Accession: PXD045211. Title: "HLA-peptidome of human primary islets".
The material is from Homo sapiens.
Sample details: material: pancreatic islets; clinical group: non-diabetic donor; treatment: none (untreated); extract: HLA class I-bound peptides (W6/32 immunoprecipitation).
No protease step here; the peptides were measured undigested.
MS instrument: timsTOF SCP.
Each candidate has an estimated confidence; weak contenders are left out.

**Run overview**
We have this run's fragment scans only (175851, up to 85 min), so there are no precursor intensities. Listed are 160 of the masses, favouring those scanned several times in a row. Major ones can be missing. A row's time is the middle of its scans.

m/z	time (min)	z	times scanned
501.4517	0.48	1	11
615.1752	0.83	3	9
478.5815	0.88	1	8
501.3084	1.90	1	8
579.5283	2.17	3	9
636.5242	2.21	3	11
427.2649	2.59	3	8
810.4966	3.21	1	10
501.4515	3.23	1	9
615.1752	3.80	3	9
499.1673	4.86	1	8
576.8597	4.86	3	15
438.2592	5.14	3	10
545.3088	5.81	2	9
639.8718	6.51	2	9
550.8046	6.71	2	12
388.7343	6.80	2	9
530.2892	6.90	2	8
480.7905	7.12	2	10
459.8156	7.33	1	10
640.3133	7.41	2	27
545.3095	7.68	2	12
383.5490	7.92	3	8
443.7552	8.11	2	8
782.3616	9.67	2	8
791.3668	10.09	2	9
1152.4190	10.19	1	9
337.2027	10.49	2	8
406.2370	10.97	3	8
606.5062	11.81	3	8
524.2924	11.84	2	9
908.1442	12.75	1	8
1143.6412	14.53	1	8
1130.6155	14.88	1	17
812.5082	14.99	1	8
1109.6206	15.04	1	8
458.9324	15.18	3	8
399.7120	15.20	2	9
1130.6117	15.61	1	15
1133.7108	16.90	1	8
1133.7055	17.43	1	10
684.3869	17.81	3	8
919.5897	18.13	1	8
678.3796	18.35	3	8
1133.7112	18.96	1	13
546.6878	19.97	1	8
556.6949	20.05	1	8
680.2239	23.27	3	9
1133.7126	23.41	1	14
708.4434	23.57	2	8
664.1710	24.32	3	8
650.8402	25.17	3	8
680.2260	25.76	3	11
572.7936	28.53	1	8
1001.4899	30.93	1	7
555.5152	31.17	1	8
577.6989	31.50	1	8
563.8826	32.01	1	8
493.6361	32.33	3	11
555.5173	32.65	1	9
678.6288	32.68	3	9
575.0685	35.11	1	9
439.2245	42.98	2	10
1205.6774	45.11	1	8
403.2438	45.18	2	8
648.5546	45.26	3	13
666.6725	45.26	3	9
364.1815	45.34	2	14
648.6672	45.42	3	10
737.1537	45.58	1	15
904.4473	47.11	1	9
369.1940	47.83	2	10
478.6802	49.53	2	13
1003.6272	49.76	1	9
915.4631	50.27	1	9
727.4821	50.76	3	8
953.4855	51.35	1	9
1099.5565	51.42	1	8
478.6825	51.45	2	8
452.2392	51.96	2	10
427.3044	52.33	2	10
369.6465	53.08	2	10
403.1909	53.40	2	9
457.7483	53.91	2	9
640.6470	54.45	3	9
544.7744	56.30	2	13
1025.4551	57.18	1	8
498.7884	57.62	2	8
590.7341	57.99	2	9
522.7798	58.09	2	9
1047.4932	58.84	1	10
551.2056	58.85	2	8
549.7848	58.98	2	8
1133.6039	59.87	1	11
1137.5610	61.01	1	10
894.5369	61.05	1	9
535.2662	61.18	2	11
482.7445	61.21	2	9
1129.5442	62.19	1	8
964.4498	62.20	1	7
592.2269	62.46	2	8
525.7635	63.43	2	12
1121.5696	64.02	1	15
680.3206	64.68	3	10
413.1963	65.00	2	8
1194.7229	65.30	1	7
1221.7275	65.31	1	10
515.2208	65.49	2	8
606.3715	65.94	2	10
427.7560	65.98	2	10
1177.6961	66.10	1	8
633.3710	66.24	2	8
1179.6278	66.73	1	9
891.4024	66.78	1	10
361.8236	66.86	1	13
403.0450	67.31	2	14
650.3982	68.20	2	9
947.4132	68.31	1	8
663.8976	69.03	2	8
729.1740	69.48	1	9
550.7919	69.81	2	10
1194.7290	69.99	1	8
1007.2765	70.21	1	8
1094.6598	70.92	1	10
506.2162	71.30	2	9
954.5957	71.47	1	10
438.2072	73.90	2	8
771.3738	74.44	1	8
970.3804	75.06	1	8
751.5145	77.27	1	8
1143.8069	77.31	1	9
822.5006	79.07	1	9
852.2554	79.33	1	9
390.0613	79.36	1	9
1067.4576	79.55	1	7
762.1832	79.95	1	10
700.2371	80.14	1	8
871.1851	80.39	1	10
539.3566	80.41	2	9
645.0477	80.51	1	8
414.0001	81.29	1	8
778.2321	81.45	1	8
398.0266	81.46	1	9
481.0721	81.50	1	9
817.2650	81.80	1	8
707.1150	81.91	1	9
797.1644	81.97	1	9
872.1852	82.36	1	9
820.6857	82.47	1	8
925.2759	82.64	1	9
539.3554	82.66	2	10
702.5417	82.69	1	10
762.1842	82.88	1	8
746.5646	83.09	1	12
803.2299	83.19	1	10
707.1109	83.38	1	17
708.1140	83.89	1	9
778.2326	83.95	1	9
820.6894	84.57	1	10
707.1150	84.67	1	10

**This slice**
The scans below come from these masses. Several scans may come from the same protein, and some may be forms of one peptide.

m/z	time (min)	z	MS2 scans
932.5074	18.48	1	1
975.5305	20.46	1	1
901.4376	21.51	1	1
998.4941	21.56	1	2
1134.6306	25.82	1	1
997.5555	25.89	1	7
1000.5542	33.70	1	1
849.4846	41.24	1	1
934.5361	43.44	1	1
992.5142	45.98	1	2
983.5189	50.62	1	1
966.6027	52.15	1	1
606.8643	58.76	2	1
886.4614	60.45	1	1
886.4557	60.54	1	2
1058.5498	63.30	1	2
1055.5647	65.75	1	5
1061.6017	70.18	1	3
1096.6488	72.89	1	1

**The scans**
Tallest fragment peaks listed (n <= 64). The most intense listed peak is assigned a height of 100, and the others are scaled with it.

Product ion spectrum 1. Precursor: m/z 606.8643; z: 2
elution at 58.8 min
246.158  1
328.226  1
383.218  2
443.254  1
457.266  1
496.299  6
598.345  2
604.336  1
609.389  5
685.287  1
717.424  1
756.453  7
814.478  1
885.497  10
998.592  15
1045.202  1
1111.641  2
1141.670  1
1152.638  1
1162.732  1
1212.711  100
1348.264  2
Peak identities: 1212.711 is p, 998.592 is y8, 885.497 is y7, 756.453 is y6, 496.299 is y4, 609.389 is y5, 383.218 is y3, 598.345 is p-NH3++, 328.226 is b3, 457.266 is b4, 717.424 is b6, 604.336 is b5, 246.158 is y2, 443.254 is y7++
Leading candidate: TLIEFLLHRA
Estimated confidence: near certain

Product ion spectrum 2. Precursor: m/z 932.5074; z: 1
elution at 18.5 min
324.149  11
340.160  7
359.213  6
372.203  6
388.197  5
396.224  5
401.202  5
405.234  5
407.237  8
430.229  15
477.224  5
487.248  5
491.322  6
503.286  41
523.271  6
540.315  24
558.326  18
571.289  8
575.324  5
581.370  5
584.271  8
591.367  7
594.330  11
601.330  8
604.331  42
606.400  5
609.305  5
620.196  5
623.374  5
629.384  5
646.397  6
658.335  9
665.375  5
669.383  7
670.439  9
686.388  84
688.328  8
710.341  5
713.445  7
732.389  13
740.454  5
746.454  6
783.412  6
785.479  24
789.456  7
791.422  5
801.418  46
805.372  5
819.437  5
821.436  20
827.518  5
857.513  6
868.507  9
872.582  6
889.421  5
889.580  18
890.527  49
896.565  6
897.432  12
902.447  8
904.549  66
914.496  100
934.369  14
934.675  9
Peak identities: 914.496 is p-H2O, 686.388 is b6, 801.418 is b7, 604.331 is y5, 503.286 is y4, 540.315 is b5-H2O, 558.326 is b5, 430.229 is b4, 732.389 is y6, 783.412 is b7-H2O, 819.437 is y7
Leading candidate: LSQTKQDI
Estimated confidence: very likely

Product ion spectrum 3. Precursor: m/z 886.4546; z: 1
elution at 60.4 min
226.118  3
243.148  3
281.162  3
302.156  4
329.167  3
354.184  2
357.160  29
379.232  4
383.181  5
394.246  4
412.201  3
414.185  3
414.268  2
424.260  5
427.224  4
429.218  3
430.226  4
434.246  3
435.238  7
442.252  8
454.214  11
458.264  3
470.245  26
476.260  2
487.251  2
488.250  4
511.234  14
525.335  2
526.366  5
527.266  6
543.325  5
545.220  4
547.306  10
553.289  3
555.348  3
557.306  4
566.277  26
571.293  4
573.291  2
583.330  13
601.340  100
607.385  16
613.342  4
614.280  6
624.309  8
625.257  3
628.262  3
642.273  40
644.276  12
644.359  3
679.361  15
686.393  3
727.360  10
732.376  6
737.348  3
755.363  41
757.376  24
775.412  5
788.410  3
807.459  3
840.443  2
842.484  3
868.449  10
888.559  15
Peak identities: 601.340 is y6, 755.363 is b8, 642.273 is b7, 357.160 is int. MPAG, 470.245 is int. PAGML, 511.234 is b6, 454.214 is b5, 727.360 is a8, 868.449 is p-H2O, 732.376 is y7, 614.280 is a7, 383.181 is b4, 302.156 is int. GML, 737.348 is b8-H2O, 226.118 is int. PAG
Leading candidate: GPMPAGMLI
Estimated confidence: near certain

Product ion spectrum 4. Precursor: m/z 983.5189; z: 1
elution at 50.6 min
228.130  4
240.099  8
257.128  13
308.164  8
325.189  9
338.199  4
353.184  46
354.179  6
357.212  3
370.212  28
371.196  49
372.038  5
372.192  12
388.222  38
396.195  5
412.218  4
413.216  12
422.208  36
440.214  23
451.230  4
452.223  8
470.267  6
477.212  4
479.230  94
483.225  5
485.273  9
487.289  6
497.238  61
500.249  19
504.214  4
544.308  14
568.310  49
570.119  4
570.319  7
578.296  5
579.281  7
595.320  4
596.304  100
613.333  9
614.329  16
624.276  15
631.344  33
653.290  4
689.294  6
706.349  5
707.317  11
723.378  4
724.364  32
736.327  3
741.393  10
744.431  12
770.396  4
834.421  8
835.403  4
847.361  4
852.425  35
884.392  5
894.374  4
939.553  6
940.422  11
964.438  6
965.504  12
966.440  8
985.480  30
Peak identities: 596.304 is b6, 479.230 is b5-H2O, 497.238 is b5, 568.310 is a6, 353.184 is b3, 388.222 is y3, 422.208 is b4-H2O, 852.425 is b8, 631.344 is y6, 724.364 is b7, 370.212 is y3-H2O, 440.214 is b4, 544.308 is y5, 257.128 is int. QQ, 372.192 is int. SGVQ, 744.431 is y7, 965.504 is p-H2O, 413.216 is int. GVQQ, 613.333 is y6-H2O, 325.189 is a3, 240.099 is b2, 834.421 is b8-H2O, 579.281 is b6-NH3, 487.289 is y4, 470.267 is y4-NH3, 578.296 is b6-H2O, 706.349 is b7-H2O, 835.403 is b8-NH3, 412.218 is a4, 357.212 is int. ISGV
Leading candidate: [-17.0265]-QQISGVQQI
Estimated confidence: near certain

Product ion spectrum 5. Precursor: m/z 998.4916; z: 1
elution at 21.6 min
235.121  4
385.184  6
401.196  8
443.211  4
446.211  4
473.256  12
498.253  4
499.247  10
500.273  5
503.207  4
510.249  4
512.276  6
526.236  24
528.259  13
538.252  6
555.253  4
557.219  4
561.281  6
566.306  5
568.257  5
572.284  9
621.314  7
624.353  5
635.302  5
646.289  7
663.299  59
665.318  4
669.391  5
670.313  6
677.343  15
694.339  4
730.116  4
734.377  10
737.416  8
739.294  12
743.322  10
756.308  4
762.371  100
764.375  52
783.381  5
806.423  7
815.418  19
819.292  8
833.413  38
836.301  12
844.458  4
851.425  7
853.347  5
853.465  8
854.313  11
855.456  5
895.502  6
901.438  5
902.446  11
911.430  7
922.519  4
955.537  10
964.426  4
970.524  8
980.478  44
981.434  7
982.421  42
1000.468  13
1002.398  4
Peak identities: 762.371 is b7, 663.299 is b6, 764.375 is y7, 980.478 is p-H2O, 833.413 is b8, 526.236 is b5, 815.418 is b8-H2O, 677.343 is y6, 473.256 is y4, 734.377 is a7, 981.434 is p-NH3, 901.438 is y8, 635.302 is a6, 235.121 is b2, 498.253 is a5
Leading candidate: PHSGFHVAF
Estimated confidence: near certain

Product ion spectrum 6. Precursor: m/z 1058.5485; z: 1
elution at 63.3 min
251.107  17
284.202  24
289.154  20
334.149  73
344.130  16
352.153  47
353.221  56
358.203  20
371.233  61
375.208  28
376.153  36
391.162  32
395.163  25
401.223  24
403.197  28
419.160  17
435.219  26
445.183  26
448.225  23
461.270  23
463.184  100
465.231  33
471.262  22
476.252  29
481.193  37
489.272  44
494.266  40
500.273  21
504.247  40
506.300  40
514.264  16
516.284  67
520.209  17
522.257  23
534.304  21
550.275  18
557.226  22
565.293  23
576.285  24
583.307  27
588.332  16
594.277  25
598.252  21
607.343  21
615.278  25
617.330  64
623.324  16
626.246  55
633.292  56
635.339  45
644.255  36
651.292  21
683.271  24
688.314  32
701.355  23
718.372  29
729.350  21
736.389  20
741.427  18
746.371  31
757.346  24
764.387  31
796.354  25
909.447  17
Peak identities: 516.284 is b5-H2O, 617.330 is b6-H2O, 371.233 is b4, 353.221 is b4-H2O, 352.153 is int. SYT, 635.339 is b6, 506.300 is a5, 481.193 is int. SYTE, 465.231 is int. ISYT, 688.314 is y5, 746.371 is b7-H2O, 764.387 is b7, 284.202 is b3, 757.346 is y6-H2O, 557.226 is int. YTEY, 607.343 is a6, 534.304 is b5, 736.389 is a7, 909.447 is b8-H2O
Leading candidate: GLISYTEYL
Estimated confidence: very likely

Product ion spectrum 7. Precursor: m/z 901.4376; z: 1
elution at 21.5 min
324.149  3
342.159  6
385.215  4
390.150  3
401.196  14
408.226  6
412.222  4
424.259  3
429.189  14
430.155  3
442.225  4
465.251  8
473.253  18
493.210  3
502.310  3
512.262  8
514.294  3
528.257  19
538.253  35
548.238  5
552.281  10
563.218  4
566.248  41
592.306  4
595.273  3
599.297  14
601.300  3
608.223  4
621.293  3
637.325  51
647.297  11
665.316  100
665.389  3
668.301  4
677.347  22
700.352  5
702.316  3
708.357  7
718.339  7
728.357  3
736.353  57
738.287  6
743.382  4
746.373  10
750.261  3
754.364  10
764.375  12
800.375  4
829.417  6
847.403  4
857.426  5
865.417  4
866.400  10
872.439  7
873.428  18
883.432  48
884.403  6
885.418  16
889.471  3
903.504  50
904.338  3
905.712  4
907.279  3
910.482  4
Against scan 5, the neutral mass is about 97.05 Da lighter. Shared peaks include scan 5's y4, y6 and y7. Moved by the same mass: that scan's b5 to 429.189 (b4 here), b6 to 566.248 (b5 here), b7 to 665.316 (b6 here), b8 to 736.353 (b7 here).
Peak identities: 665.316 is b6, 736.353 is b7, 637.325 is a6, 566.248 is b5, 538.253 is a5, 677.347 is y6, 473.253 is y4, 401.196 is a4, 429.189 is b4, 764.375 is y7, 718.339 is b7-H2O, 708.357 is a7, 884.403 is p-NH3, 342.159 is int. GFH, 548.238 is b5-H2O
Leading candidate: HSGFHVAF
Estimated confidence: very likely

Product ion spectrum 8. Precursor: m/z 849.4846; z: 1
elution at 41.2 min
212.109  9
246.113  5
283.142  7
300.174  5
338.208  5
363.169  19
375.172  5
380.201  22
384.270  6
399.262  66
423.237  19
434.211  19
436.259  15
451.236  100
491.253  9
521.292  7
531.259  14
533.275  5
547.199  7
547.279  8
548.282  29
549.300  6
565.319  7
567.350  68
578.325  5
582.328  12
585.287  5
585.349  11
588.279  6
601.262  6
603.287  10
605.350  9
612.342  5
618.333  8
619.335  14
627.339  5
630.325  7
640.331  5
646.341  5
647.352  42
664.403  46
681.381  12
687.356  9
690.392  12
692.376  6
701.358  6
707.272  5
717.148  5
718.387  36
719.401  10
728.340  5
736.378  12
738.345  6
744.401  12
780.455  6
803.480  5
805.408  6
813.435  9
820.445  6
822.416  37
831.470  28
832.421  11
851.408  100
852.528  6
Peak identities: 451.236 is b5, 567.350 is y6, 399.262 is y4, 647.352 is b7, 718.387 is b8, 548.282 is b6, 831.470 is p-H2O, 380.201 is b4, 363.169 is b4-NH3, 434.211 is b5-NH3, 423.237 is a5, 436.259 is int. PAPVA, 531.259 is b6-NH3, 690.392 is a8, 681.381 is y7, 719.401 is b8 isotope, 630.325 is b7-NH3, 283.142 is b3, 701.358 is b8-NH3
Leading candidate: APNPAPVAL
Estimated confidence: near certain

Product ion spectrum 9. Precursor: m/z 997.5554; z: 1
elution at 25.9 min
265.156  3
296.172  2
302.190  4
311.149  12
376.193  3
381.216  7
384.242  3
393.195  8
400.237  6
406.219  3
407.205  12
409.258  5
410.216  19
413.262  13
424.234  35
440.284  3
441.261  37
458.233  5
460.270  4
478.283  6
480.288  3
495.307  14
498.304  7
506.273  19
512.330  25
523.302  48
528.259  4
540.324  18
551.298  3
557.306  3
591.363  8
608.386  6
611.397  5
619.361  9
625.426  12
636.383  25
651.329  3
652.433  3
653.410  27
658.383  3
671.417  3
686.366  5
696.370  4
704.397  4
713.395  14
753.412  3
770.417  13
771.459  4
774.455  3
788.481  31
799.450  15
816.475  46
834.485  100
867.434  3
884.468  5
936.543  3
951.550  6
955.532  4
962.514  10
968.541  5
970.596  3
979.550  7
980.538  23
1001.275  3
Peak identities: 523.302 is b5-NH3, 816.475 is b7, 441.261 is b4, 424.234 is b4-NH3, 788.481 is a7, 653.410 is b6, 636.383 is b6-NH3, 512.330 is a5, 980.538 is p-NH3, 540.324 is b5, 799.450 is b7-NH3, 713.395 is y5, 413.262 is a4, 770.417 is y6, 979.550 is p-H2O, 458.233 is y3, 884.468 is y7, 696.370 is y5-NH3, 557.306 is y4, 753.412 is y6-NH3, 867.434 is y7-NH3
Leading candidate: INGRVLYY
Estimated confidence: near certain

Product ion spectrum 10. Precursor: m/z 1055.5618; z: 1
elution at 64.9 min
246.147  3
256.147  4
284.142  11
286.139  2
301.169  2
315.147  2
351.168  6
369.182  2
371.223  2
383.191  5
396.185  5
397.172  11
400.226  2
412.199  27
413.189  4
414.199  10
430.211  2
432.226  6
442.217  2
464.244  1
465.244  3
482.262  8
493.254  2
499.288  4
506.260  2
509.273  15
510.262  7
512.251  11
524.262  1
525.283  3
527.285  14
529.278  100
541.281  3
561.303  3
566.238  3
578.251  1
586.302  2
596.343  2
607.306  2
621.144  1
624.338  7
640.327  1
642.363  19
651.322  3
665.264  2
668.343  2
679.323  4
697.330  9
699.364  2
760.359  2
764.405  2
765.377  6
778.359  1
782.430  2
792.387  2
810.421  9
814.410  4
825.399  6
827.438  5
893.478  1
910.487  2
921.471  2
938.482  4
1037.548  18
Peak identities: 529.278 is y4, 412.199 is int. PWQ, 642.363 is y5, 1037.548 is p-H2O, 509.273 is b5-H2O, 527.285 is b5, 397.172 is b4-NH3, 512.251 is y4-NH3, 284.142 is int. PW, 414.199 is b4, 810.421 is b7, 624.338 is b6, 510.262 is b5-NH3, 432.226 is y3, 396.185 is b4-H2O, 383.191 is int. GDLP, 814.410 is y7, 256.147 is int. PW-CO, 938.482 is b8, 499.288 is a5, 525.283 is int. LPWQ, 246.147 is y2, 607.306 is b6-NH3, 315.147 is int. WQ, 782.430 is a7, 596.343 is a6, 286.139 is int. LGD, 910.487 is a8
Leading candidate: QLGDLPWQV
Estimated confidence: near certain

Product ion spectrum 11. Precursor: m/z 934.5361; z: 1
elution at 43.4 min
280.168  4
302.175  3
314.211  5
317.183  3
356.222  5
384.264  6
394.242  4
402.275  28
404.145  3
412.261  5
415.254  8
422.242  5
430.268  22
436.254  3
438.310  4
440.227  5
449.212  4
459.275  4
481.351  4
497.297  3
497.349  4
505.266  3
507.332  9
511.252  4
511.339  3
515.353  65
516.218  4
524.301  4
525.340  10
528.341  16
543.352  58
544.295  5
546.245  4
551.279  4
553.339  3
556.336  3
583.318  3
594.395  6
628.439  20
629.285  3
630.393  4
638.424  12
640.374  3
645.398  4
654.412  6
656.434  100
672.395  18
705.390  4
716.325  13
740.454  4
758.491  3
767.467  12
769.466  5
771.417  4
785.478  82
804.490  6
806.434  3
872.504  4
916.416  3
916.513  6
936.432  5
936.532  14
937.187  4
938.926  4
Peak identities: 656.434 is b6, 785.478 is b7, 515.353 is a5, 543.352 is b5, 402.275 is a4, 430.268 is b4, 628.439 is a6, 638.424 is b6-H2O, 767.467 is b7-H2O, 525.340 is b5-H2O, 415.254 is int. TSII, 916.513 is p-H2O, 412.261 is b4-H2O, 314.211 is int. SII, 356.222 is int. ILE, 705.390 is y6, 505.266 is y4, 317.183 is b3, 302.175 is int. TSI, 806.434 is y7
Leading candidate: KTSIILEM
Estimated confidence: very likely

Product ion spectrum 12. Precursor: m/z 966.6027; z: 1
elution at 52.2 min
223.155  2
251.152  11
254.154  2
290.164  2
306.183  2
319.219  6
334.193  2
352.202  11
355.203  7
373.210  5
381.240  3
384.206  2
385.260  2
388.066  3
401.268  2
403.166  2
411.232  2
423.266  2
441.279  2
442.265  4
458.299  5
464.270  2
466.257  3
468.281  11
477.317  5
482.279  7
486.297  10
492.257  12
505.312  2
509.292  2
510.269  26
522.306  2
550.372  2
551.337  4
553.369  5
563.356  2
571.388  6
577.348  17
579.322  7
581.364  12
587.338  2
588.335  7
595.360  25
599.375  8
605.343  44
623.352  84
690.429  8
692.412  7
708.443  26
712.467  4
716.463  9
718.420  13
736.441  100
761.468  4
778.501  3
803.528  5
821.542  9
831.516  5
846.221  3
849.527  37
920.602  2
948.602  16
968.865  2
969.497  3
Peak identities: 736.441 is b7, 623.352 is b6, 605.343 is b6-H2O, 849.527 is b8, 708.443 is a7, 510.269 is b5, 595.360 is a6, 948.602 is p-H2O, 718.420 is b7-H2O, 492.257 is b5-H2O, 251.152 is b2, 352.202 is b3, 716.463 is y7, 821.542 is a8, 482.279 is a5, 373.210 is int. LTGT, 831.516 is b8-H2O, 223.155 is a2
Leading candidate: HLTGTLILV
Estimated confidence: near certain

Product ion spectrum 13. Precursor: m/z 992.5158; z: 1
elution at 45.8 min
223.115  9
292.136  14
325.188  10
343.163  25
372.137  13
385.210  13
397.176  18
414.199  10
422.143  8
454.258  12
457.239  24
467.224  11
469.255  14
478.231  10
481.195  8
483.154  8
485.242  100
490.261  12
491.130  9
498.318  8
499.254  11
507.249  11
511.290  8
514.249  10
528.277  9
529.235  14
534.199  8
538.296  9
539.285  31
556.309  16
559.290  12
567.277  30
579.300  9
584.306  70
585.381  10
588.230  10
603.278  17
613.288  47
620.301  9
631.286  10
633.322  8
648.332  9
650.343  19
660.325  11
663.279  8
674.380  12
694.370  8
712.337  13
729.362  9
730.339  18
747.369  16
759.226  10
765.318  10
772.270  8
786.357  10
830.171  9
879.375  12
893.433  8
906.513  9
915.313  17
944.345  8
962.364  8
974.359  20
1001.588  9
Peak identities: 485.242 is b5, 584.306 is b6, 567.277 is b6-NH3, 343.163 is b3, 457.239 is a5, 650.343 is y6, 397.176 is b4-NH3, 730.339 is b7-NH3, 747.369 is b7, 556.309 is a6, 490.261 is y4-H2O, 467.224 is b5-H2O, 414.199 is b4, 729.362 is b7-H2O, 633.322 is y6-NH3
Leading candidate: NLDAAVYQV
Estimated confidence: near certain

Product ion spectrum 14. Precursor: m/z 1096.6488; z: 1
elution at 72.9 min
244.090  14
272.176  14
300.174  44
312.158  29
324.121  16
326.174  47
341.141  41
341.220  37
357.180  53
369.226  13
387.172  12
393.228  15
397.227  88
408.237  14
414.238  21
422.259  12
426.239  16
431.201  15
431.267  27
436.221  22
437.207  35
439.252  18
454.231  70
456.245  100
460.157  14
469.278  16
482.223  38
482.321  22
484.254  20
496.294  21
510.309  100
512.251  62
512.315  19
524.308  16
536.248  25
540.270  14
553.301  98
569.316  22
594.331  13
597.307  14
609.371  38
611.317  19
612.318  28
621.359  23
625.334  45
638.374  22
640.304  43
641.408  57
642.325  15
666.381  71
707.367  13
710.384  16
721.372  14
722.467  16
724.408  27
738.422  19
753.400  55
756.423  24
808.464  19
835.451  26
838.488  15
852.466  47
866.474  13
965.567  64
Peak identities: 510.309 is int. PIWL, 456.245 is b4, 553.301 is b5, 397.227 is int. PIW, 666.381 is b6, 454.231 is int. LQDP, 965.567 is b8, 512.251 is int. DPIW, 641.408 is y5, 357.180 is int. LQD, 852.466 is b7, 326.174 is int. DPI, 341.220 is b3, 431.267 is y3, 835.451 is b7-NH3, 756.423 is y6, 738.422 is y6-H2O, 866.474 is y7-H2O
Leading candidate: VLQDPIWLL
Estimated confidence: near certain

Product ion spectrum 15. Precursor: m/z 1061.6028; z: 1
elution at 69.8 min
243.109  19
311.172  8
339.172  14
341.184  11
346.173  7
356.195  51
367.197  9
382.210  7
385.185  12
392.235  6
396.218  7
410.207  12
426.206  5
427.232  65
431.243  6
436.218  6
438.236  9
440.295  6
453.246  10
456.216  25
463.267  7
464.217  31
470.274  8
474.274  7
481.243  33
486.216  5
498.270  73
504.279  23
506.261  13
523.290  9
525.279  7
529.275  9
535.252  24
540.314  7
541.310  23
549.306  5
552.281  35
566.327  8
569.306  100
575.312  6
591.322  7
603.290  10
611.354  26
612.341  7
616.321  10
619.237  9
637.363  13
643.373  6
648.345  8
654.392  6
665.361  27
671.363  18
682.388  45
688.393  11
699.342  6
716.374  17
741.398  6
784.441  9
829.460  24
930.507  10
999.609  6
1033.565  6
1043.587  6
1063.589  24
Peak identities: 569.306 is b6, 498.270 is b5, 427.232 is b4, 356.195 is b3, 682.388 is b7, 552.281 is b6-NH3, 481.243 is b5-NH3, 665.361 is b7-NH3, 829.460 is b8, 541.310 is a6, 243.109 is b2, 930.507 is b9, 470.274 is a5, 1043.587 is p-H2O, 654.392 is a7
Leading candidate: NQIAAALFTI
Estimated confidence: near certain

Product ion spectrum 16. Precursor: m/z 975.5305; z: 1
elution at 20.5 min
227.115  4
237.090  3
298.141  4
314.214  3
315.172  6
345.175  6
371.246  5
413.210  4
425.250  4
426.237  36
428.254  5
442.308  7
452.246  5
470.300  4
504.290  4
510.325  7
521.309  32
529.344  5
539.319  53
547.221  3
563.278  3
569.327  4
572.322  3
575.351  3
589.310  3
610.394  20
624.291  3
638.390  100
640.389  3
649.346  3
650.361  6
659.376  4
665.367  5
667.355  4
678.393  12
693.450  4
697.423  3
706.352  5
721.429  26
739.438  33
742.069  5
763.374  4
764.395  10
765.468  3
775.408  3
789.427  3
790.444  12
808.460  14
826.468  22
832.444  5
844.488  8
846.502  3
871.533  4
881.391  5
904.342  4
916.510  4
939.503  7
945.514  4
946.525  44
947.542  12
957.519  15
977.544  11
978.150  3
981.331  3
Peak identities: 638.390 is b6, 539.319 is b5, 426.237 is b4, 739.438 is b7, 521.309 is b5-H2O, 721.429 is b7-H2O, 826.468 is b8, 610.394 is a6, 957.519 is p-H2O, 808.460 is b8-H2O, 678.393 is y6, 442.308 is int. KLVT, 298.141 is b3, 470.300 is int. EKLV, 314.214 is int. LVT, 237.090 is y2, 789.427 is y7-H2O
Leading candidate: PAEKLVTSM
Estimated confidence: near certain

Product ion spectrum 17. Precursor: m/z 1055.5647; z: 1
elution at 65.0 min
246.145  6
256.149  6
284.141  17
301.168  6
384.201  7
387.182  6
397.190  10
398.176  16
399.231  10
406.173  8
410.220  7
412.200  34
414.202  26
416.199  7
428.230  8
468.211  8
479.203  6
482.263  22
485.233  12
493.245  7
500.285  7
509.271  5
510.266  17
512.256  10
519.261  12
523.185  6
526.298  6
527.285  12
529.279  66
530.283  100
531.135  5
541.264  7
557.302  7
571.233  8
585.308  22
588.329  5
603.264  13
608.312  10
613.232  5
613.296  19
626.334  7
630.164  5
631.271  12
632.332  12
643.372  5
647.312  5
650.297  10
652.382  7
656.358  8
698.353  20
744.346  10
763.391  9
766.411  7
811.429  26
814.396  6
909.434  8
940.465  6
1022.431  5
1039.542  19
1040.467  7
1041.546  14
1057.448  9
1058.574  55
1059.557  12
Same precursor as scan 10 and at about the same time. Shared peaks include that scan's b4, b5, y2, y4 and y7.
Peak identities: 529.279 is y4, 414.202 is b4, 510.266 is b5-NH3, 527.285 is b5, 512.256 is y4-NH3, 246.145 is y2, 814.396 is y7, 509.271 is b5-H2O
Leading candidate: QLGDLPWQV
Estimated confidence: very likely
Competing matches: LQGDLPWQV (long shot)

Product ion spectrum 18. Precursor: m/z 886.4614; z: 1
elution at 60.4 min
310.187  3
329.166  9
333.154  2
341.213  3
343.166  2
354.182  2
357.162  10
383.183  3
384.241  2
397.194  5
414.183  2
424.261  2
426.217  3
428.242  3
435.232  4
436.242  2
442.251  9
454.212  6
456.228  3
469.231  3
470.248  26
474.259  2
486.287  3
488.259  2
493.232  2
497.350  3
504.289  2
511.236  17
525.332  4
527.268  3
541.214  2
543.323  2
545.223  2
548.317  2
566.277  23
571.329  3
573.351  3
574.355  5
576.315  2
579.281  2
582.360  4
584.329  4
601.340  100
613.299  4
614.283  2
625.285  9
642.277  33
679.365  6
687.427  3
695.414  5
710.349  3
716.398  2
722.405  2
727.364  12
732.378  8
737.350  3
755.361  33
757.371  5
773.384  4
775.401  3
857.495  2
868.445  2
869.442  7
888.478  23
Same precursor as scan 3 and at about the same time. The peaks in common include that scan's b5, b6, b7, b8, y6 and y7.
Peak identities: 601.340 is y6, 755.361 is b8, 642.277 is b7, 470.248 is int. PAGML, 511.236 is b6, 727.364 is a8, 357.162 is int. MPAG, 732.378 is y7, 869.442 is p-NH3, 454.212 is b5, 397.194 is int. PMPA, 426.217 is a5, 737.350 is b8-H2O, 868.445 is p-H2O, 493.232 is b6-H2O, 504.289 is y5, 614.283 is a7
Leading candidate: GPMPAGMLI
Estimated confidence: near certain

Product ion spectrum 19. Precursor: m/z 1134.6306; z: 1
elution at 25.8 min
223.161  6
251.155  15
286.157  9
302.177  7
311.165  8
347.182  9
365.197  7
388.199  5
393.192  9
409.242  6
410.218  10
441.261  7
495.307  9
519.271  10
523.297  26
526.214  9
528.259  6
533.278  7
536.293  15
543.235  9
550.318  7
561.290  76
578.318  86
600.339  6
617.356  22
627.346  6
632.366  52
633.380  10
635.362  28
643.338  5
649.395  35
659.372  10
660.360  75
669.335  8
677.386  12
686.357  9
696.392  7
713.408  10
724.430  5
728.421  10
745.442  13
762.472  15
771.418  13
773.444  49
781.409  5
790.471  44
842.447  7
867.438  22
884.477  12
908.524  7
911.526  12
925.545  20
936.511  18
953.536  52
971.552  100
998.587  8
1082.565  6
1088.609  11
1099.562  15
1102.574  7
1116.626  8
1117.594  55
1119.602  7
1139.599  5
Against scan 9, this peptide measures about 137.08 Da heavier. Shared peaks include scan 9's y5 and y7. Shifted by that mass: that scan's b5 to 677.386 (b6 here), b6 to 790.471 (b7 here), b7 to 953.536 (b8 here).
Peak identities: 578.318 is b5, 561.290 is b5-NH3, 660.360 is b6-NH3, 1117.594 is p-NH3, 953.536 is b8, 773.444 is b7-NH3, 790.471 is b7, 649.395 is a6, 867.438 is y7-NH3, 925.545 is a8, 936.511 is b8-NH3, 762.472 is a7, 251.155 is b2, 677.386 is b6, 884.477 is y7, 713.408 is y5, 659.372 is b6-H2O, 1116.626 is p-H2O, 550.318 is a5, 365.197 is b3, 441.261 is int. INGR, 696.392 is y5-NH3, 223.161 is a2
Leading candidate: HINGRVLYY
Estimated confidence: near certain

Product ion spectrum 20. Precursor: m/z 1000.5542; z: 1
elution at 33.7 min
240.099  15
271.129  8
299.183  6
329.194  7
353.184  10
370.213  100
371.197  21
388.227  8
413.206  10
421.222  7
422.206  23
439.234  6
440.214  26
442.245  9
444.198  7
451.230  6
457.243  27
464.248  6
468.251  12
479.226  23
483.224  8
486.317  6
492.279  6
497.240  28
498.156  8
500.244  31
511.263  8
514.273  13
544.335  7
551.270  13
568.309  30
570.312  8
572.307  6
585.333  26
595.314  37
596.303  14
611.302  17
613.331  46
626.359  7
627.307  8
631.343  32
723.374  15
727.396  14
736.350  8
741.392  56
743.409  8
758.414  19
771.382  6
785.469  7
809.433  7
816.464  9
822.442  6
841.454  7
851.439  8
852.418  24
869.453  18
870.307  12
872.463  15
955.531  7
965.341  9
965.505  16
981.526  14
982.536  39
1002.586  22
Relative to scan 4, the neutral mass is about 17.04 Da heavier. Shared peaks include that scan's y3 and y6. Moved by the same mass: scan 4's b3 to 370.213, b4 to 457.243, b5 to 514.273, b6 to 613.331, b7 to 741.392.
Peak identities: 370.213 is b3, 741.392 is b7, 613.331 is b6, 982.536 is p-H2O, 595.314 is b6-H2O, 631.343 is y6, 497.240 is b5-NH3, 457.243 is b4, 585.333 is a6, 440.214 is b4-NH3, 852.418 is b8-NH3, 869.453 is b8, 723.374 is b7-H2O, 596.303 is b6-NH3, 727.396 is y7-NH3, 514.273 is b5, 388.227 is y3, 851.439 is b8-H2O, 841.454 is a8, 439.234 is b4-H2O
Leading candidate: QQISGVQQI
Estimated confidence: near certain

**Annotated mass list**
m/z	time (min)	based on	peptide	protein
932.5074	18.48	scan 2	LSQTKQDI	LAMB3
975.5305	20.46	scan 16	PAEKLVTSM	LAMB3
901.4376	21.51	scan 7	HSGFHVAF	MICU2
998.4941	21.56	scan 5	PHSGFHVAF	MICU2
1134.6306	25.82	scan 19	HINGRVLYY	LAMB3
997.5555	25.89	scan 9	INGRVLYY	LAMB3
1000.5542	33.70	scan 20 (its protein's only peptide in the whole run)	QQISGVQQI	NFYB (rests on one peptide)
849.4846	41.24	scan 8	APNPAPVAL	SH3BP4
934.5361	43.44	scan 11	KTSIILEM	SH3BP4
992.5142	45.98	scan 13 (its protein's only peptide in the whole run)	NLDAAVYQV	SLC35A1 (rests on one peptide)
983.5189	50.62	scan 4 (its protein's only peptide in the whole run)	[-17.0265]-QQISGVQQI	NFYB (rests on one peptide)
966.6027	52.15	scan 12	HLTGTLILV	SH3BP4
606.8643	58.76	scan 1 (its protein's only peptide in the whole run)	TLIEFLLHRA	MED14 (rests on one peptide)
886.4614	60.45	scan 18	GPMPAGMLI	LAMB3
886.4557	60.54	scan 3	GPMPAGMLI	LAMB3
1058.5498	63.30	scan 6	GLISYTEYL	MICU2
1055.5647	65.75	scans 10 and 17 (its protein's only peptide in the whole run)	QLGDLPWQV	CFI (rests on one peptide)
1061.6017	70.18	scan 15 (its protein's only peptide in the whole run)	NQIAAALFTI	NCKAP1 (rests on one peptide)
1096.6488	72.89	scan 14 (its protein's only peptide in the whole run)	VLQDPIWLL	PER1 (or a close relative) (rests on one peptide)

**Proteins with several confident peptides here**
- Scans 2, 3, 9, 16, 18 and 19: 5 peptides of Laminin subunit beta-3 (LAMB3, Q13751). These scans cover residues 125-133, 949-956, 1024-1032 and 1160-1168 of its 1172 residues.
- Scans 5, 6 and 7: 3 peptides of Calcium uptake protein 2, mitochondrial (MICU2, Q8IYU8). These scans cover residues 156-164 and 173-181 of its 434 residues.
- Scans 8, 11 and 12: 3 peptides of SH3 domain-binding protein 4 (SH3BP4, Q9P0V3). These scans cover residues 388-395, 513-521 and 934-942 of its 963 residues.